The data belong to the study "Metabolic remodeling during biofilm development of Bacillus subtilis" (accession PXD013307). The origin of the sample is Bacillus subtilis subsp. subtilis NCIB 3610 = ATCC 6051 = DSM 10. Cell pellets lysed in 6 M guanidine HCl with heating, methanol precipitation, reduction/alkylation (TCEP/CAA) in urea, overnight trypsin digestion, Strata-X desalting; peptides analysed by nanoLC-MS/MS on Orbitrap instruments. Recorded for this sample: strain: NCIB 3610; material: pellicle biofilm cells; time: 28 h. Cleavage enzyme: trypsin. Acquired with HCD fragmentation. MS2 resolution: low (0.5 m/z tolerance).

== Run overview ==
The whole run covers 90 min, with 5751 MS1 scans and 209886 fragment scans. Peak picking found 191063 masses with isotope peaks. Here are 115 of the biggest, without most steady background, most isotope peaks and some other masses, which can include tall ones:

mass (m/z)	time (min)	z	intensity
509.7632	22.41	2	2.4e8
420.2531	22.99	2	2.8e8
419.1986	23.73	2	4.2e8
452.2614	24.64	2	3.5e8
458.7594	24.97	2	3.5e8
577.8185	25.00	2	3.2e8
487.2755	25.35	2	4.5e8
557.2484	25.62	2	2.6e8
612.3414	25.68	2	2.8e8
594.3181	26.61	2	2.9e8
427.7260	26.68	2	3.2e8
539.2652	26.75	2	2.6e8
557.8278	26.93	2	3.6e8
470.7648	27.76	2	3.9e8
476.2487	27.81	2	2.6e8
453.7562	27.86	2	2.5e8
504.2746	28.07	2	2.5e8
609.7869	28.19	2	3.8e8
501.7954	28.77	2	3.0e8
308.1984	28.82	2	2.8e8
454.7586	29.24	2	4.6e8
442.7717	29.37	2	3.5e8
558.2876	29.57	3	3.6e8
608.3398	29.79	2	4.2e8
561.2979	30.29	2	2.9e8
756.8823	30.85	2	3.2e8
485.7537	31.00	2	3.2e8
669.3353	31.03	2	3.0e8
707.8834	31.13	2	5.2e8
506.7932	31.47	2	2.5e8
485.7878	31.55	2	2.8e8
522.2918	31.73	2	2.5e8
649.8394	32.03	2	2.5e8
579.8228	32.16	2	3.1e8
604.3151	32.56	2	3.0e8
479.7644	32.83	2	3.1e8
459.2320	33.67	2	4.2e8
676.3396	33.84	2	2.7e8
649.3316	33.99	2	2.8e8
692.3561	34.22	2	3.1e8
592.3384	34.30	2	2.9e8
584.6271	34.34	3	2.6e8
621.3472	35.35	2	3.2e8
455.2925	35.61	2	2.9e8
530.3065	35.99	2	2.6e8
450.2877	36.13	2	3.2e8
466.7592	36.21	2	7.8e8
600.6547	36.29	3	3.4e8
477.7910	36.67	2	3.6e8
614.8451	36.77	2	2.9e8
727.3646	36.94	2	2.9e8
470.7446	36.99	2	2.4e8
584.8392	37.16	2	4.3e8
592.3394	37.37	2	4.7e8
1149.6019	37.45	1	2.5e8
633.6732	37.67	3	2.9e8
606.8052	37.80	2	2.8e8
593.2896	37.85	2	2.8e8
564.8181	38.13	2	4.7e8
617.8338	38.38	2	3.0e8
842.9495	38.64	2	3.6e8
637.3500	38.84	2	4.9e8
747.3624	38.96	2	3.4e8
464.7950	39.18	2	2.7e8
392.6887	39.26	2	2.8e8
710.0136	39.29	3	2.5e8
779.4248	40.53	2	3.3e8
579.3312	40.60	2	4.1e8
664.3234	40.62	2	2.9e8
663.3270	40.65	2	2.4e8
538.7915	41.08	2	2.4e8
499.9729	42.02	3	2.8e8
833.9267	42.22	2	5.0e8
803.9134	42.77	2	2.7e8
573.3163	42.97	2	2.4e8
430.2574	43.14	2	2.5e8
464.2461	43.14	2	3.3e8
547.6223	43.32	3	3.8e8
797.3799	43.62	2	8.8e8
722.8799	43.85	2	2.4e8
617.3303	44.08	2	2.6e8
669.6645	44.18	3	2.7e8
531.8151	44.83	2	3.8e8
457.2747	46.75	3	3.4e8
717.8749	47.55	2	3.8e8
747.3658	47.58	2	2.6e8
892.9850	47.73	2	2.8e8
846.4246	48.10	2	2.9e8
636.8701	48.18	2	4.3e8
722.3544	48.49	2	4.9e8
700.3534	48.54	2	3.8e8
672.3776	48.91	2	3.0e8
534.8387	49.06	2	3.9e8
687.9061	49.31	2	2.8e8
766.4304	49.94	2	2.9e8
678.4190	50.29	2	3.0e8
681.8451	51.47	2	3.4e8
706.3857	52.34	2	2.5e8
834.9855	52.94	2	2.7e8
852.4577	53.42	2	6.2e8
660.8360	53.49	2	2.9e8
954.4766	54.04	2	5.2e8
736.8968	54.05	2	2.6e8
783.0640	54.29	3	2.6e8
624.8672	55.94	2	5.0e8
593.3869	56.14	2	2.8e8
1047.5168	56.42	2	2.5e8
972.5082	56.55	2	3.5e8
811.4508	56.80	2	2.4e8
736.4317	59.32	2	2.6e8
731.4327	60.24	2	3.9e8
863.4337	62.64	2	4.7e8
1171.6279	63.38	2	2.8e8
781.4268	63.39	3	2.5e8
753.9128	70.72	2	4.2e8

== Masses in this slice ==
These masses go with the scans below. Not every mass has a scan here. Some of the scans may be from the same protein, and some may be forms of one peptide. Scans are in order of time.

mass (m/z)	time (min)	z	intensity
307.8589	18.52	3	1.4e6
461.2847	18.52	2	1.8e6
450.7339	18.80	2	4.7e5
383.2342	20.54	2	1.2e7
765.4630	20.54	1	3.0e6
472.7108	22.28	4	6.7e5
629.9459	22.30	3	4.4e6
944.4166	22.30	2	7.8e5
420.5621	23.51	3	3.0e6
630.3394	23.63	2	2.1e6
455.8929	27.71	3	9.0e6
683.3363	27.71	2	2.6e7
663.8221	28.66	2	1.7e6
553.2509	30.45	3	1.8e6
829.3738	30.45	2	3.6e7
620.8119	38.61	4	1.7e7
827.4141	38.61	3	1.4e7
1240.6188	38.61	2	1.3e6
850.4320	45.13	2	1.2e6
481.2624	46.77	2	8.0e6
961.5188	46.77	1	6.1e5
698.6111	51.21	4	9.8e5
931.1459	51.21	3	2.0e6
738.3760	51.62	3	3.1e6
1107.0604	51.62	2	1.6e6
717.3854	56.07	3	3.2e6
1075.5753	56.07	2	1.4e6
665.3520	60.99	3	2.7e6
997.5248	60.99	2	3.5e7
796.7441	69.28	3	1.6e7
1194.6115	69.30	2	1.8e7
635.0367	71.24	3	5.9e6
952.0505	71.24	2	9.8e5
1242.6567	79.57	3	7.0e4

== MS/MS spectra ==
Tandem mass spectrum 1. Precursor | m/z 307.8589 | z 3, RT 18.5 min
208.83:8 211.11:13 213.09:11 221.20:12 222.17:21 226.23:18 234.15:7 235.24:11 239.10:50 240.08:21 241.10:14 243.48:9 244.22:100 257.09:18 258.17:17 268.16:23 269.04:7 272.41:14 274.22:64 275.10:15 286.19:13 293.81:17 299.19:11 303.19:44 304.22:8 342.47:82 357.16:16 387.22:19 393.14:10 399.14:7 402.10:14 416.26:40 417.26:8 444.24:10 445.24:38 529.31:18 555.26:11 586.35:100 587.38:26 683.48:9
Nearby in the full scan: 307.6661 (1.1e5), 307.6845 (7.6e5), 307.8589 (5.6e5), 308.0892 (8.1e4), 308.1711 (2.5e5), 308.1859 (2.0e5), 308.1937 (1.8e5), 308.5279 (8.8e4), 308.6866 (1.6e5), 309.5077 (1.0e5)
ID: THPGLLKR (0.99)
From: Transcription termination/antitermination protein NusA (nusA, P32727)
Ions assigned: 208.83 (y3++), 211.11 (a2), 239.10 (b2), 274.22 (y7+++), 286.19 (y2-NH3), 293.81 (y5++), 303.19 (y2), 342.47 (y6++), 393.14 (b4), 399.14 (y3-NH3), 416.26 (y3), 417.26 (y3 13C), 529.31 (y4), 586.35 (y5), 587.38 (y5 13C), 683.48 (y6)

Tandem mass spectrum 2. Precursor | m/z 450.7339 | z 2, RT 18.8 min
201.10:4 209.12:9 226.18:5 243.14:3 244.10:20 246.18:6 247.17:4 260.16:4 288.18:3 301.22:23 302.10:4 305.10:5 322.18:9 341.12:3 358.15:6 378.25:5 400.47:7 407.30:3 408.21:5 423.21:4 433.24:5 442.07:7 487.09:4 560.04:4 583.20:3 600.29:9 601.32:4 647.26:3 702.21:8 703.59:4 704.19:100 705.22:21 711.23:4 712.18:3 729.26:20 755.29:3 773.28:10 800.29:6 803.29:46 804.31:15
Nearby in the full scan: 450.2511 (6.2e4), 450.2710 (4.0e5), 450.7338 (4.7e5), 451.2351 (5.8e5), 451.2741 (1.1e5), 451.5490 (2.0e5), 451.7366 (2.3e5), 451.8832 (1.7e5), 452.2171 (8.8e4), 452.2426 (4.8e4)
ID: PVGSC[Carbamidomethyl]VGPK (0.99)
From: Transcription termination/antitermination protein NusA (nusA, P32727)
Ions assigned: 244.10 (y2), 301.22 (y3), 341.12 (b4), 600.29 (b6), 601.32 (b6 13C), 647.26 (y6), 704.19 (y7), 705.22 (y7 13C), 803.29 (y8), 804.31 (y8 13C)

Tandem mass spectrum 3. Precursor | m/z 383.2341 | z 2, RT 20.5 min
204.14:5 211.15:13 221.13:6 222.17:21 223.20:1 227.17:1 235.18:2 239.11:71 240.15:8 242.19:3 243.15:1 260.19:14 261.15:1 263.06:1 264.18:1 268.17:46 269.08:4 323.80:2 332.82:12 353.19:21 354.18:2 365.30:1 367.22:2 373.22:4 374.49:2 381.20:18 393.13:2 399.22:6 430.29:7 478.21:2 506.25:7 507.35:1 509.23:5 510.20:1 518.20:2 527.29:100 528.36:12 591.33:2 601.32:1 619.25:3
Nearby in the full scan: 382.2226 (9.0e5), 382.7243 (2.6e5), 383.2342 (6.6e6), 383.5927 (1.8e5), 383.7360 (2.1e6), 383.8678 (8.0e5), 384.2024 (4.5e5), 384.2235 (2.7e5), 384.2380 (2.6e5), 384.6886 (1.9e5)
Relative to scan 1, this peptide measures about 156.10 Da lighter. Recurring here: scan 1's b2 and b4. Moved by the same mass: scan 1's y3 to 260.19 (y2 here), y4 to 373.22 (y3 here), y5 to 430.29 (y4 here), y6 to 527.29 (y5 here).
ID: THPGLLK (0.99)
From: Transcription termination/antitermination protein NusA (nusA, P32727)
Ions assigned: 211.15 (a2), 221.13 (b2-H2O), 239.11 (b2), 242.19 (y2-H2O), 260.19 (y2), 332.82 (y6++), 373.22 (y3), 393.13 (b4), 430.29 (y4), 478.21 (a5), 506.25 (b5), 507.35 (b5 13C), 527.29 (y5), 528.36 (y5 13C), 619.25 (b6)

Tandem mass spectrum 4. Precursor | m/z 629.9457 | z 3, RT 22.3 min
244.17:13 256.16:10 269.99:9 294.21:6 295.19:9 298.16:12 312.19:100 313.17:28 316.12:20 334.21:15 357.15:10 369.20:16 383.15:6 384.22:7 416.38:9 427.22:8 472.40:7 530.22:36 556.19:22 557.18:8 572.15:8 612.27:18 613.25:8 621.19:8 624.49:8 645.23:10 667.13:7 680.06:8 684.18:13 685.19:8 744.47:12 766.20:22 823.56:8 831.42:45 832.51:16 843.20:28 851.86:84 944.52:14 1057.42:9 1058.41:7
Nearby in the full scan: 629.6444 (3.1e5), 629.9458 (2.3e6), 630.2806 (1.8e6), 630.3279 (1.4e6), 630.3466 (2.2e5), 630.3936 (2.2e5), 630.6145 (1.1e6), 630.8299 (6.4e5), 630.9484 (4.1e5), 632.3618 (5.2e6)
ID: GEGNGDRIEEFQEDHR (0.99)
From: Uncharacterized protein YhfF (yhfF, O07604)
Ions assigned: 244.17 (b3), 294.21 (y2-H2O), 295.19 (y2-NH3), 312.19 (y2), 416.38 (y6++), 427.22 (y3), 530.22 (b6), 556.19 (y4), 557.18 (y4 13C), 572.15 (b15+++), 680.06 (y10++), 684.18 (y5), 766.20 (y12++), 831.42 (y6), 832.51 (y6 13C), 851.86 (y14++), 1057.42 (b10), 1058.41 (b10 13C)

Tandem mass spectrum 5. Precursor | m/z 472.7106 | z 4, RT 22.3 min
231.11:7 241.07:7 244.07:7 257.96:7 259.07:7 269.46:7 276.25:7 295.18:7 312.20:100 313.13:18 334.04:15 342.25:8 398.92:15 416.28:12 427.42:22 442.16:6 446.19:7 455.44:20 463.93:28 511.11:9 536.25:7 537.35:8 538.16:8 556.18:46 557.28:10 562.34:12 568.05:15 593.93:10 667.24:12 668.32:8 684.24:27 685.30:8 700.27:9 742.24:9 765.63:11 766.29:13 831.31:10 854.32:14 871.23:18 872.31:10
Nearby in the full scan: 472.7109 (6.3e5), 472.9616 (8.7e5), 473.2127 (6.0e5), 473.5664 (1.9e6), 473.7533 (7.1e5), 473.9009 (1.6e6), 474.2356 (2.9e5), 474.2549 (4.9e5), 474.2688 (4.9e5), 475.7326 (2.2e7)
Same neutral mass as scan 4, at another charge and at about the same time. The peaks in common include scan 4's b3, y2, y4, y5, y6, y6++ and y12++.
ID: GEGNGDRIEEFQEDHR (0.99)
From: Uncharacterized protein YhfF (yhfF, O07604)
Ions assigned: 244.07 (b3), 295.18 (y2-NH3), 312.20 (y2), 416.28 (y6++), 511.11 (y12+++), 536.25 (y8-H2O++), 556.18 (y4), 557.28 (y4 13C), 568.05 (y14+++), 593.93 (b11-H2O++), 667.24 (y5-NH3 or b12++), 684.24 (y5), 685.30 (y5 13C), 766.29 (y12++), 831.31 (y6)

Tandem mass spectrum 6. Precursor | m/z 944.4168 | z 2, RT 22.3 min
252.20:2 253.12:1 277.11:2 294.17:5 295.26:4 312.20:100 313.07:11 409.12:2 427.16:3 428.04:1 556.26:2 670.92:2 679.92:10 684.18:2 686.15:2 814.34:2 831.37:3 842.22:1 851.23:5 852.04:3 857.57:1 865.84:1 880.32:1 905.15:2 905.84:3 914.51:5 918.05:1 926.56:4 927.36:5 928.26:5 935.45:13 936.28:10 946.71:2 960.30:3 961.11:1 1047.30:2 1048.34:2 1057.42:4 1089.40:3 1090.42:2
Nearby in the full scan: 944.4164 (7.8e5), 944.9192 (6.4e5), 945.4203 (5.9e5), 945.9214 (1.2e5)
Same neutral mass as scan 4, in a different charge state and at about the same time. Recurring here: that scan's b10, y2, y3, y5, y6 and y10++.
ID: GEGNGDRIEEFQEDHR (0.99)
From: Uncharacterized protein YhfF (yhfF, O07604)
Ions assigned: 294.17 (y2-H2O), 312.20 (y2), 427.16 (y3), 428.04 (y3 13C), 679.92 (y10++), 684.18 (y5), 686.15 (b7), 831.37 (y6), 935.45 (precursor-H2O++), 960.30 (y7), 961.11 (y7 13C), 1057.42 (b10), 1089.40 (y8), 1090.42 (y8 13C)

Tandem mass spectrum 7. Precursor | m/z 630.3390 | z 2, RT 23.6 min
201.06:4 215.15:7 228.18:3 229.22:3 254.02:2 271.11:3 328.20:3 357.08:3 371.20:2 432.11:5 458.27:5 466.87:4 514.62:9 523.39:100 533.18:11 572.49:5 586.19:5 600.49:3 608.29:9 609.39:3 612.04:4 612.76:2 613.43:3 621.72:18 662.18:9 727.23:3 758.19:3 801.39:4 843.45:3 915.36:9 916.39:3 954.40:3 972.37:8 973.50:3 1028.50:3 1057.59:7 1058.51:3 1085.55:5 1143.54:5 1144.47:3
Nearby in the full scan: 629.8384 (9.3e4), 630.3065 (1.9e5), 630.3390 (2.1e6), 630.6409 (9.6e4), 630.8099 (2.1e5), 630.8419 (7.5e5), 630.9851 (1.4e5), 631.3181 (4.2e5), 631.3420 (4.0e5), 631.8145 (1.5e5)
ID: VDLNRETGSIR (0.99)
From: Transcription termination/antitermination protein NusA (nusA, P32727)
Ions assigned: 215.15 (b2), 271.11 (y2-NH3), 328.20 (b3), 357.08 (y3-H2O), 432.11 (y4), 466.87 (y8++), 514.62 (y9-H2O++ or y9-NH3++), 523.39 (y9++), 533.18 (y5), 662.18 (y6), 727.23 (b6), 801.39 (y7-NH3), 915.36 (y8-NH3), 916.39 (y8-NH3 13C), 954.40 (b9-H2O), 972.37 (b9), 973.50 (b9 13C), 1028.50 (y9-NH3), 1085.55 (b10), 1143.54 (y10-NH3), 1144.47 (y10-NH3 13C)

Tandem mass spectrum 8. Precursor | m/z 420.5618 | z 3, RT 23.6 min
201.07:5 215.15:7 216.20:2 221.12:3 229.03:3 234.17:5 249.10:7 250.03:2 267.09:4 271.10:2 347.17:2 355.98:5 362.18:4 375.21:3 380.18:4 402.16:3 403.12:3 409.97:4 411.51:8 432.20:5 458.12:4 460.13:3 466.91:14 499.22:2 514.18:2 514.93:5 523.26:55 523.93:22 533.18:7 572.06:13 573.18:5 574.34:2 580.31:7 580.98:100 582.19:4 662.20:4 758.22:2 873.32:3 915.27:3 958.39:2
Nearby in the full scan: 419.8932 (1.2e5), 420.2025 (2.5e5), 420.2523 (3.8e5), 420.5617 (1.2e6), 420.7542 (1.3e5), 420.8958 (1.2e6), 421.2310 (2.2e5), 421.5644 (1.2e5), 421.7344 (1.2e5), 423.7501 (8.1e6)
The same neutral mass as scan 7, in a different charge state and at about the same time. Shared peaks include scan 7's b2, y4, y5, y6, y8++ and y9++.
ID: VDLNRETGSIR (0.99)
From: Transcription termination/antitermination protein NusA (nusA, P32727)
Ions assigned: 215.15 (b2), 267.09 (y5++), 271.10 (y2-NH3), 375.21 (y3), 432.20 (y4), 466.91 (y8++), 523.26 (y9++), 533.18 (y5), 572.06 (y10-H2O++), 580.98 (y10++), 662.20 (y6)

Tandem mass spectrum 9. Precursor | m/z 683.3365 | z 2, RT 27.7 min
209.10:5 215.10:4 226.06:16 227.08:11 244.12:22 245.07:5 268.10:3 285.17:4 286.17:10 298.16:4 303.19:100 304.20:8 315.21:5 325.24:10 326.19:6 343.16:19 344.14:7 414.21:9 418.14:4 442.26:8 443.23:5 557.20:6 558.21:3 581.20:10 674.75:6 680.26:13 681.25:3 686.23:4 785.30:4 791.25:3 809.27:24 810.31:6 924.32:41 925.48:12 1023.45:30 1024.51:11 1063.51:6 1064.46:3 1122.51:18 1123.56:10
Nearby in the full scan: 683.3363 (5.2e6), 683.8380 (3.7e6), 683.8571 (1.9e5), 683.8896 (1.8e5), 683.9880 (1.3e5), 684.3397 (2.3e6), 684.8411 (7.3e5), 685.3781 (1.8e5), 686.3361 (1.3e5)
ID: KDVVDEVYDQR (0.99)
From: Transcription termination/antitermination protein NusA (nusA, P32727)
Ions assigned: 226.06 (b2-H2O), 244.12 (b2), 285.17 (y2-H2O), 286.17 (y2-NH3), 303.19 (y2), 315.21 (a3), 325.24 (b3-H2O), 343.16 (b3), 414.21 (a4), 418.14 (y3), 442.26 (b4), 557.20 (b5), 581.20 (y4), 680.26 (y5), 681.25 (y5 13C), 686.23 (b6), 785.30 (b7), 791.25 (y6-H2O), 809.27 (y6), 810.31 (y6 13C), 924.32 (y7), 925.48 (y7 13C), 1023.45 (y8), 1024.51 (y8 13C), 1063.51 (b9), 1064.46 (b9 13C), 1122.51 (y9), 1123.56 (y9 13C)

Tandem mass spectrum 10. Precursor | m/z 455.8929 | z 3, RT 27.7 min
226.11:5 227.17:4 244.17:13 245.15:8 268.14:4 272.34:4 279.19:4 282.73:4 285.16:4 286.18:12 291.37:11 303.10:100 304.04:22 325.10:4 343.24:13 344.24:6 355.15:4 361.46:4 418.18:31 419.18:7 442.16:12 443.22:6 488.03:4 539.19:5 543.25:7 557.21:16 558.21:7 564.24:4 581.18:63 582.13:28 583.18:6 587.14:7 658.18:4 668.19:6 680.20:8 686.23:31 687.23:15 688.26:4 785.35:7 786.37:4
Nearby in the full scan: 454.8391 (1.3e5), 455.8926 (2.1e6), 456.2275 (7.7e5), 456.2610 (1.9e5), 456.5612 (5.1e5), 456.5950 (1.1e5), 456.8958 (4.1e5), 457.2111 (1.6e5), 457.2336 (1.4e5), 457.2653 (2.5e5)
Same neutral mass as scan 9, at another charge and at about the same time. Recurring here: scan 9's b4, b5, b6, b7, y2, y3, y4 and y5.
ID: KDVVDEVYDQR (0.99)
From: Transcription termination/antitermination protein NusA (nusA, P32727)
Ions assigned: 226.11 (b2-H2O), 244.17 (b2), 279.19 (b5++), 285.16 (y2-H2O), 286.18 (y2-NH3), 291.37 (y4++), 303.10 (y2), 325.10 (b3-H2O), 343.24 (b3), 418.18 (y3), 419.18 (y3 13C), 442.16 (b4), 539.19 (b5-H2O), 557.21 (b5), 558.21 (b5 13C), 581.18 (y4), 582.13 (y4 13C), 680.20 (y5), 686.23 (b6), 687.23 (b6 13C), 785.35 (b7), 786.37 (b7 13C)

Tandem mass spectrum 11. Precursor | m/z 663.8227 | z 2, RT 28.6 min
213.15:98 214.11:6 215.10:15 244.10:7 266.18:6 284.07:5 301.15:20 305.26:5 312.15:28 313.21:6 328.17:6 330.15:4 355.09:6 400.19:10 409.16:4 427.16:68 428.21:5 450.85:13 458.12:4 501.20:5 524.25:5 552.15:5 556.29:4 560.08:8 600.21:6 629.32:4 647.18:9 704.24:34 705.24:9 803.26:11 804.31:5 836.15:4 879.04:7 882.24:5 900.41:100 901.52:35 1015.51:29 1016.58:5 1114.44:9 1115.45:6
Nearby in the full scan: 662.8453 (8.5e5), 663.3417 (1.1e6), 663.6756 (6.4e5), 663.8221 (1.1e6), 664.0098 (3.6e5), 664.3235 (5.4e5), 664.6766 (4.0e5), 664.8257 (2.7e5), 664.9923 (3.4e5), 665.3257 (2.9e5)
Compared with scan 2, this peptide measures about 426.18 Da heavier. Recurring here: scan 2's y2, y3, y6, y7 and y8.
ID: PDVDPVGSC[Carbamidomethyl]VGPK (0.99)
From: Transcription termination/antitermination protein NusA (nusA, P32727)
Ions assigned: 213.15 (b2), 244.10 (y2), 301.15 (y3), 312.15 (b3), 400.19 (y4), 409.16 (b4-H2O), 427.16 (b4), 428.21 (b4 13C), 450.85 (y9++), 524.25 (b5), 560.08 (y5), 629.32 (y6-H2O), 647.18 (y6), 704.24 (y7), 705.24 (y7 13C), 803.26 (y8), 804.31 (y8 13C), 882.24 (y9-H2O), 900.41 (y9), 901.52 (y9 13C), 1015.51 (y10), 1016.58 (y10 13C), 1114.44 (y11), 1115.45 (y11 13C)

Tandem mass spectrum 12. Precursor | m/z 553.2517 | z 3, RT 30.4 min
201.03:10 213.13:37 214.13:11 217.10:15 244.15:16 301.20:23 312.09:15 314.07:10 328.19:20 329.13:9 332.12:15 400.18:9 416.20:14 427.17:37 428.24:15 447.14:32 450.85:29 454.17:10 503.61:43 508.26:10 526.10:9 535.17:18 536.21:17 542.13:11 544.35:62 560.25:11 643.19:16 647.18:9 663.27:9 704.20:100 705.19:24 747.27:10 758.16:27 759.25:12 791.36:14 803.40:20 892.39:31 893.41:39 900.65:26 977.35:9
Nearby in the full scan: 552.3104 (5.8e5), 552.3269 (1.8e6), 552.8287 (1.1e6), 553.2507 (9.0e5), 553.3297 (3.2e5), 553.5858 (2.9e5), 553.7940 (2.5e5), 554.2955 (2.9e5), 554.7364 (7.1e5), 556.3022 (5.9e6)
Compared with scan 11, the neutral mass is about 331.10 Da heavier. Recurring here: that scan's y2, y3, y4, y5, y6, y7, y8 and y9++. Moved by the same mass: scan 11's b2 to 544.35 (b5 here), b3 to 643.19 (b6 here), b4 to 758.16 (b7 here).
ID: TDDPDVDPVGSC[Carbamidomethyl]VGPK (0.99)
From: Transcription termination/antitermination protein NusA (nusA, P32727)
Ions assigned: 217.10 (b2), 244.15 (y2), 301.20 (y3), 314.07 (b3-H2O), 332.12 (b3), 400.18 (y4), 450.85 (y9++), 508.26 (y10++), 526.10 (b5-H2O), 544.35 (b5), 560.25 (y5), 643.19 (b6), 647.18 (y6), 704.20 (y7), 705.19 (y7 13C), 747.27 (b15-H2O++), 758.16 (b7), 759.25 (b7 13C), 803.40 (y8)

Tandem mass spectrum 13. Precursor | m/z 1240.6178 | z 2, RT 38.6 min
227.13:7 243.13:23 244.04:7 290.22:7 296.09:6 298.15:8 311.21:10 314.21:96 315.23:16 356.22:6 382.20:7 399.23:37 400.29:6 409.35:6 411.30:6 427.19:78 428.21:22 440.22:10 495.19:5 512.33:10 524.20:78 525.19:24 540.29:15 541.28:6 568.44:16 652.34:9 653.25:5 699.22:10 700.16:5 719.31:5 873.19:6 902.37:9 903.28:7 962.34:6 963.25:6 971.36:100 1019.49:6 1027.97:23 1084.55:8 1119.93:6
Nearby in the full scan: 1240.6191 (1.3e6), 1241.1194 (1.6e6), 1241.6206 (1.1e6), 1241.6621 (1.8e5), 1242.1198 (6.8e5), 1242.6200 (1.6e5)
ID: IEALLPVNEQMPNESYKPHDR (0.99)
From: Transcription termination/antitermination protein NusA (nusA, P32727)
Ions assigned: 243.13 (b2), 290.22 (y2), 296.09 (b3-H2O), 314.21 (b3), 399.23 (a4), 427.19 (y3 or b4), 512.33 (a5), 524.20 (y4), 525.19 (y4 13C), 540.29 (b5), 541.28 (b5 13C), 652.34 (y5), 653.25 (y5 13C), 902.37 (y7), 971.36 (y16++), 1027.97 (y17++ or b18++)

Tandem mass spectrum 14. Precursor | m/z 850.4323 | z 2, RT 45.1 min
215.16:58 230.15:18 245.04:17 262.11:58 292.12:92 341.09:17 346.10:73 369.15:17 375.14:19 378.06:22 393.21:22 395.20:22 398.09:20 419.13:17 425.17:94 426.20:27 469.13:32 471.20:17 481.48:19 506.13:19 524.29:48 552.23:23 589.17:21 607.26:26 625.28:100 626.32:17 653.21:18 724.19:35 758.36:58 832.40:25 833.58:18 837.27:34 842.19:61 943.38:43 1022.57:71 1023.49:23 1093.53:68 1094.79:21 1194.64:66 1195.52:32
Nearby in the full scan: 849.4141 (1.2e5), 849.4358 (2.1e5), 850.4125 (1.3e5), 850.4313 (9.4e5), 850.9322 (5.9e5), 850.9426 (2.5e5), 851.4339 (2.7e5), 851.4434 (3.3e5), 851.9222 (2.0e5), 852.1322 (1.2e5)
ID: DVYQTAGQLVTVYDK (0.99)
From: Uncharacterized protein YhfF (yhfF, O07604)
Ions assigned: 215.16 (b2), 245.04 (y2-NH3), 262.11 (y2), 378.06 (b3), 419.13 (y7++), 425.17 (y3), 426.20 (y3 13C), 506.13 (b4), 524.29 (y4), 589.17 (b5-H2O), 607.26 (b5), 625.28 (y5), 626.32 (y5 13C), 724.19 (y6), 837.27 (y7), 1022.57 (y9), 1023.49 (y9 13C), 1093.53 (y10), 1194.64 (y11), 1195.52 (y11 13C)

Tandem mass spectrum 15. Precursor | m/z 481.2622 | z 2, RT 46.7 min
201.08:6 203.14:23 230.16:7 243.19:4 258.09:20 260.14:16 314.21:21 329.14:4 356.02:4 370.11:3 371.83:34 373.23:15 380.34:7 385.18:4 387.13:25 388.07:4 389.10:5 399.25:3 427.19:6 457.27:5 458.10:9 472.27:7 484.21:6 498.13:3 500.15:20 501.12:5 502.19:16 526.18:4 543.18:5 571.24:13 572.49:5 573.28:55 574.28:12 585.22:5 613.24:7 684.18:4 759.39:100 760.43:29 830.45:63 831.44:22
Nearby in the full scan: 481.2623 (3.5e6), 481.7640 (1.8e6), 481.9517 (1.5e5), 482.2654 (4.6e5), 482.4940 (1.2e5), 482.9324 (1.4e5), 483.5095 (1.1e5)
ID: MAWAELIK (0.99)
From: Uncharacterized protein YhfF (yhfF, O07604)
Ions assigned: 203.14 (b2), 260.14 (y2), 373.23 (y3), 380.34 (y6++), 389.10 (b3), 472.27 (precursor-H2O++), 484.21 (y4-H2O), 502.19 (y4), 571.24 (b5-H2O), 573.28 (y5), 574.28 (y5 13C), 684.18 (b6-H2O), 759.39 (y6), 760.43 (y6 13C), 830.45 (y7), 831.44 (y7 13C)

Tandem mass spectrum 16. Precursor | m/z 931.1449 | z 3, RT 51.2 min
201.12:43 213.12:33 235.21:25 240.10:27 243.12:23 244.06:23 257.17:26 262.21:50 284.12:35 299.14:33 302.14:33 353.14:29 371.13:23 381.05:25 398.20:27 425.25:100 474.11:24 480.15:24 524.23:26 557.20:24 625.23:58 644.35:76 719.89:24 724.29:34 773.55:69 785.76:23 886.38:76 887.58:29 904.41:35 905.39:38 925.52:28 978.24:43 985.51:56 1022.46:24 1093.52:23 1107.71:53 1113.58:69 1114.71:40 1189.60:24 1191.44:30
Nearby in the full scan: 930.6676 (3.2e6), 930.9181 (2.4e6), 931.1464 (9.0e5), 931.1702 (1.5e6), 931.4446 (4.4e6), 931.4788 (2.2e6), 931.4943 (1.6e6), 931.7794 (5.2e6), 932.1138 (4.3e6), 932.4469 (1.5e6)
Relative to scan 14, the neutral mass is about 1091.56 Da heavier. Shared peaks include scan 14's y2, y3, y4, y5, y6, y9 and y10.
ID: SLYSKDELRDVYQTAGQLVTVYDK (0.90)
From: Uncharacterized protein YhfF (yhfF, O07604)
Ions assigned: 201.12 (b2), 213.12 (y3++), 262.21 (y2), 425.25 (y3), 524.23 (y4), 625.23 (y5), 724.29 (y6), 925.52 (precursor-H2O+++), 978.24 (b17++), 985.51 (y17++), 1022.46 (y9), 1093.52 (y10), 1189.60 (b10-H2O)

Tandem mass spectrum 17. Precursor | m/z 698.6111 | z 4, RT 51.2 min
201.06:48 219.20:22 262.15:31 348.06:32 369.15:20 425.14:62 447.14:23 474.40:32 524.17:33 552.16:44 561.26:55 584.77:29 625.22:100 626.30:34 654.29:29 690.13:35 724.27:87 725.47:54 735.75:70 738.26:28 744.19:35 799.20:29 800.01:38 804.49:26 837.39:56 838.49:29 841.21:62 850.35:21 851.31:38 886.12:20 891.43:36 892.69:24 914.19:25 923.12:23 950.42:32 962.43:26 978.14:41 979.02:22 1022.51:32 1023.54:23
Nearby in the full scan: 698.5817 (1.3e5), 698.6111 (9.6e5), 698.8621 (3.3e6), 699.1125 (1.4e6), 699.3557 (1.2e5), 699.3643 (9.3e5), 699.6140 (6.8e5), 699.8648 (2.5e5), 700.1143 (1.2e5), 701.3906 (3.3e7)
Same neutral mass as scan 16, in a different charge state and at about the same time. The peaks in common include scan 16's b2, b17++, y2, y3, y4, y5, y6 and y9.
ID: SLYSKDELRDVYQTAGQLVTVYDK (0.99)
From: Uncharacterized protein YhfF (yhfF, O07604)
Ions assigned: 201.06 (b2), 262.15 (y2), 425.14 (y3), 524.17 (y4), 561.26 (b5-H2O), 625.22 (y5), 626.30 (y5 13C), 654.29 (b11++), 690.13 (b18+++), 724.27 (y6), 735.75 (b12++), 738.26 (y19+++), 799.20 (b13++), 837.39 (y7), 838.49 (y7 13C), 850.35 (y15++ or b14++), 914.19 (b16++), 978.14 (b17++), 1022.51 (y9), 1023.54 (y9 13C)

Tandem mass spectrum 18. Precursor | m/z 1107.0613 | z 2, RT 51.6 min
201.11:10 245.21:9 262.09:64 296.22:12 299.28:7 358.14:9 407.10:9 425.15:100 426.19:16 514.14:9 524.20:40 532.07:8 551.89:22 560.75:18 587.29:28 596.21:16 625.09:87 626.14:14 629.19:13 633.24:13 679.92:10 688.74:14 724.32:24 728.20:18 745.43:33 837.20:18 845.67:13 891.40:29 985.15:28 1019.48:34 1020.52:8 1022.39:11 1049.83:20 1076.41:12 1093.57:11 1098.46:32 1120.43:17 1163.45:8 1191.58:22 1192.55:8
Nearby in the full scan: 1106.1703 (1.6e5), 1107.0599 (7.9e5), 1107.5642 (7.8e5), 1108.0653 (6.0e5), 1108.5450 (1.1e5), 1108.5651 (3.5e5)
Against scan 14, this peptide measures about 513.26 Da heavier. Recurring here: that scan's y2, y3, y4, y6, y9 and y10. Shifted by that mass: scan 14's b2 to 728.20 (b6 here), b3 to 891.40 (b7 here), b4 to 1019.48 (b8 here), b5 to 1120.43 (b9 here).
ID: DELRDVYQTAGQLVTVYDK (0.99)
From: Uncharacterized protein YhfF (yhfF, O07604)
Ions assigned: 262.09 (y2), 358.14 (b3), 407.10 (y3-H2O), 425.15 (y3), 426.19 (y3 13C), 514.14 (b4), 524.20 (y4), 560.75 (b9++), 596.21 (b10++), 625.09 (y5 or b11++), 629.19 (b5), 688.74 (b12++), 724.32 (y6), 728.20 (b6), 745.43 (b13++), 891.40 (b7), 985.15 (y17++), 1019.48 (b8), 1020.52 (b8 13C), 1022.39 (y9), 1076.41 (y10-NH3), 1093.57 (y10), 1098.46 (precursor-H2O++), 1120.43 (b9), 1163.45 (a10), 1191.58 (b10), 1192.55 (b10 13C)

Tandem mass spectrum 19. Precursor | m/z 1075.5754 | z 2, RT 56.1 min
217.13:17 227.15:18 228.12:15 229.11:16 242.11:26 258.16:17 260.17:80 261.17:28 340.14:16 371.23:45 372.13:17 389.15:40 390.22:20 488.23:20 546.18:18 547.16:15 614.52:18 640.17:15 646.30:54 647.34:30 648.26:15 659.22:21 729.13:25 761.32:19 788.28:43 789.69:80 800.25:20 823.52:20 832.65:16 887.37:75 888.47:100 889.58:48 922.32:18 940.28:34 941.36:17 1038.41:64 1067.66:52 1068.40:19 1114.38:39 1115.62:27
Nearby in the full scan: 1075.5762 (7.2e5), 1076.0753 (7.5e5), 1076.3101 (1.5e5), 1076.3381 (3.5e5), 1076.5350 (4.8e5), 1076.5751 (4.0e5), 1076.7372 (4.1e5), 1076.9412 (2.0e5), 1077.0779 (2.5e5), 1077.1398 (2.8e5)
ID: RLFEIEVPEIYDGTVELK (0.99)
From: Transcription termination/antitermination protein NusA (nusA, P32727)
Ions assigned: 242.11 (a2 or y2-H2O), 260.17 (y2), 389.15 (y3 or a3), 488.23 (y4), 546.18 (b4), 646.30 (y6), 647.34 (y6 13C), 659.22 (b5), 761.32 (y7), 788.28 (b6), 887.37 (b7)

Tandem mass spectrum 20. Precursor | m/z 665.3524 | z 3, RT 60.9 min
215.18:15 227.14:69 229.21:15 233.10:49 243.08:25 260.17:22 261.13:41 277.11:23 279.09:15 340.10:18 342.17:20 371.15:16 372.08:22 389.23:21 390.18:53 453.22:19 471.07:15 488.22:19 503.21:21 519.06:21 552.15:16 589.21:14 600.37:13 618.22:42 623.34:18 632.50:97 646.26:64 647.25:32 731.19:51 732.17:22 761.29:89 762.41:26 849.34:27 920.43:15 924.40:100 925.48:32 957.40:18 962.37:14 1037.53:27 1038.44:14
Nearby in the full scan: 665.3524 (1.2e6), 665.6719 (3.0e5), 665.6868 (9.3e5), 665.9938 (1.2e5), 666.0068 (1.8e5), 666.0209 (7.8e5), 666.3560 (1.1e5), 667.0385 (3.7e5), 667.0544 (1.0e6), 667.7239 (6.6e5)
Relative to scan 19, the neutral mass is about 156.10 Da lighter. The peaks in common include that scan's y2, y4, y6 and y7. Shifted by that mass: scan 19's b4 to 390.18 (b3 here), b5 to 503.21 (b4 here).
ID: LFEIEVPEIYDGTVELK (0.99)
From: Transcription termination/antitermination protein NusA (nusA, P32727)
Ions assigned: 233.10 (a2), 243.08 (b2-H2O or y2-NH3), 260.17 (y2), 261.13 (b2), 371.15 (y3-H2O), 372.08 (b3-H2O or y3-NH3), 389.23 (y3), 390.18 (b3), 488.22 (y4), 503.21 (b4), 519.06 (y9++), 589.21 (y5), 623.34 (y11-H2O++), 632.50 (y11++), 646.26 (y6), 647.25 (y6 13C), 761.29 (y7), 762.41 (y7 13C), 924.40 (y8 or b16++), 957.40 (b8), 1037.53 (y9), 1038.44 (y9 13C)

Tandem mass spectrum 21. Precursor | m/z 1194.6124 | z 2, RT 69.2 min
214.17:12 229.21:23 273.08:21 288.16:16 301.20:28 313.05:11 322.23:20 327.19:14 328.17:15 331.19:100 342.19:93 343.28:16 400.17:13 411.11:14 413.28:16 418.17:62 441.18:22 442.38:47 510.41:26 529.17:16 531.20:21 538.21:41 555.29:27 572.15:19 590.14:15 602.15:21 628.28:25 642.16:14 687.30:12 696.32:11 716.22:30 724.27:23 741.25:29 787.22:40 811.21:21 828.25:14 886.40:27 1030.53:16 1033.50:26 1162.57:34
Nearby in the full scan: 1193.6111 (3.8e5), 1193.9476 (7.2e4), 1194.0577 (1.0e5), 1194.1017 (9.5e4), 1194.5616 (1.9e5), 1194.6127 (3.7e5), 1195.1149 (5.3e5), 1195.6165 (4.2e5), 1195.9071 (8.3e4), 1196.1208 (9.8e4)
ID: IDIVNWSSDPVEFVANALSPSK (0.99)
From: Transcription termination/antitermination protein NusA (nusA, P32727)
Ions assigned: 229.21 (b2), 313.05 (y3-H2O), 331.19 (y3), 342.19 (b3), 400.17 (y4-H2O), 413.28 (a4), 418.17 (y4), 441.18 (b4), 531.20 (y5), 538.21 (b5-NH3), 555.29 (b5), 602.15 (y6), 716.22 (y7), 724.27 (b6-NH3), 741.25 (b6), 787.22 (y8), 811.21 (b7-NH3), 828.25 (b7), 886.40 (y9), 1030.53 (b9), 1033.50 (y10), 1162.57 (y11)

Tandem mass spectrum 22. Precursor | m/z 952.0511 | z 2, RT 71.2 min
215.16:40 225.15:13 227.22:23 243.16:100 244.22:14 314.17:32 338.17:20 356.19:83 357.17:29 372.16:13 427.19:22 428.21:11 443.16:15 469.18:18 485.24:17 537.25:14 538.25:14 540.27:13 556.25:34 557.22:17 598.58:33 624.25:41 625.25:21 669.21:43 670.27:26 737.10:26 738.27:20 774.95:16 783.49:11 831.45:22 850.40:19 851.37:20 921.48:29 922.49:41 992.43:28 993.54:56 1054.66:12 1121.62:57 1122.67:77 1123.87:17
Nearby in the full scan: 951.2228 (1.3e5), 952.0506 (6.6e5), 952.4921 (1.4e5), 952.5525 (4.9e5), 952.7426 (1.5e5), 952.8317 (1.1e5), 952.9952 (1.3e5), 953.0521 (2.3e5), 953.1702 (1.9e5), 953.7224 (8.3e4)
ID: EIIIEAIEAALISAYKR (0.99)
From: Transcription termination/antitermination protein NusA (nusA, P32727)
Ions assigned: 215.16 (a2), 225.15 (b2-H2O), 243.16 (b2), 338.17 (b3-H2O), 356.19 (b3), 357.17 (b3 13C), 469.18 (b4), 537.25 (y4), 624.25 (y5), 625.25 (y5 13C), 669.21 (b6), 850.40 (y7), 921.48 (y8), 992.43 (y9), 1121.62 (y10)

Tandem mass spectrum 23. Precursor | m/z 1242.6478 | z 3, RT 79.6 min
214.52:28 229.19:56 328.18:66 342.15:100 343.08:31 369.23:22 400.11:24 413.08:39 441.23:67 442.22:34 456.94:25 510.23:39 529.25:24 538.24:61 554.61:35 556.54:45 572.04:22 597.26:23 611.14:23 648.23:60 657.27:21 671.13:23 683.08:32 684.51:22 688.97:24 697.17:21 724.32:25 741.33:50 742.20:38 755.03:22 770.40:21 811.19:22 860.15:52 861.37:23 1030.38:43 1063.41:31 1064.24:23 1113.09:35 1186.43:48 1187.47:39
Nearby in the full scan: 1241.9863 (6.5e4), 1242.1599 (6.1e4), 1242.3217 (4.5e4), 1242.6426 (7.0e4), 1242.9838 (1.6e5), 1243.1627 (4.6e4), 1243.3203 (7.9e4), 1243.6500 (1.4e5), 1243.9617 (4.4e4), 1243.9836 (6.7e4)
ID: IDIVNWSSDPVEFVANALSPSK[Butyryl]VLDVIVNEEEK (0.30); or other (0.70)
From: Transcription termination/antitermination protein NusA (nusA, P32727), if the peptide is right
Ions assigned: 229.19 (b2), 342.15 (b3), 441.23 (b4), 538.24 (b5-NH3 or y9++), 648.23 (y5), 724.32 (b6-NH3), 741.33 (b6), 1030.38 (b9), 1063.41 (y19++), 1113.09 (y20++), 1186.43 (y21++)

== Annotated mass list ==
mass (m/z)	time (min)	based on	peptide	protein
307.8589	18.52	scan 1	THPGLLKR	nusA
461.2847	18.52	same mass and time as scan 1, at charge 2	THPGLLKR	nusA
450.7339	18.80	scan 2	PVGSC[Carbamidomethyl]VGPK	nusA
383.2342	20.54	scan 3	THPGLLK	nusA
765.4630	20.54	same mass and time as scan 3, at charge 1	THPGLLK	nusA
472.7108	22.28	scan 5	GEGNGDRIEEFQEDHR	yhfF
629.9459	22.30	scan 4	GEGNGDRIEEFQEDHR	yhfF
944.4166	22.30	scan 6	GEGNGDRIEEFQEDHR	yhfF
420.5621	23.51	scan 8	VDLNRETGSIR	nusA
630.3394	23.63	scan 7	VDLNRETGSIR	nusA
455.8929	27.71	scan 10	KDVVDEVYDQR	nusA
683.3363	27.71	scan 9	KDVVDEVYDQR	nusA
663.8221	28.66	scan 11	PDVDPVGSC[Carbamidomethyl]VGPK	nusA
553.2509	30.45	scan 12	TDDPDVDPVGSC[Carbamidomethyl]VGPK	nusA
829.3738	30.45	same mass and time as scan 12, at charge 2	TDDPDVDPVGSC[Carbamidomethyl]VGPK	nusA
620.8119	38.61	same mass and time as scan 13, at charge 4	IEALLPVNEQMPNESYKPHDR	nusA
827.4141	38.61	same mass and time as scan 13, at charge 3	IEALLPVNEQMPNESYKPHDR	nusA
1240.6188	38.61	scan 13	IEALLPVNEQMPNESYKPHDR	nusA
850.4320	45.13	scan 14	DVYQTAGQLVTVYDK	yhfF
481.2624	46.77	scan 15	MAWAELIK	yhfF
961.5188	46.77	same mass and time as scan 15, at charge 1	MAWAELIK	yhfF
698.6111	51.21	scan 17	SLYSKDELRDVYQTAGQLVTVYDK	yhfF
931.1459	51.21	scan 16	SLYSKDELRDVYQTAGQLVTVYDK	yhfF
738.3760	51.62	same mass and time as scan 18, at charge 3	DELRDVYQTAGQLVTVYDK	yhfF
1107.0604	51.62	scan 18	DELRDVYQTAGQLVTVYDK	yhfF
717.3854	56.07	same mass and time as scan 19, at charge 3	RLFEIEVPEIYDGTVELK	nusA
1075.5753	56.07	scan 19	RLFEIEVPEIYDGTVELK	nusA
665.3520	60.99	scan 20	LFEIEVPEIYDGTVELK	nusA
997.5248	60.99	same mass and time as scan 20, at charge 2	LFEIEVPEIYDGTVELK	nusA
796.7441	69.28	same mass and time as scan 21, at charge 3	IDIVNWSSDPVEFVANALSPSK	nusA
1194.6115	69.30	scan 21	IDIVNWSSDPVEFVANALSPSK	nusA
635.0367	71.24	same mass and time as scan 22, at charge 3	EIIIEAIEAALISAYKR	nusA
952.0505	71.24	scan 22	EIIIEAIEAALISAYKR	nusA
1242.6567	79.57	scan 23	IDIVNWSSDPVEFVANALSPSK[Butyryl]VLDVIVNEEEK (only a guess)	nusA, if the peptide is right

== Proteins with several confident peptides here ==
- Scans 1, 2, 3, 7, 8, 9, 10, 11, 12, 13, 19, 20, 21 and 22: 12 peptides of Transcription termination/antitermination protein NusA (nusA, P32727). These scans cover residues 21-37, 47-57, 62-72, 157-177, 199-223, 239-254 and 270-291 of its 371 residues. Scan 23 may belong here too.
- Scans 4, 5, 6, 14, 15, 16, 17 and 18: 5 peptides of Uncharacterized protein YhfF (yhfF, O07604). These scans cover residues 39-62 and 90-113 of its 135 residues.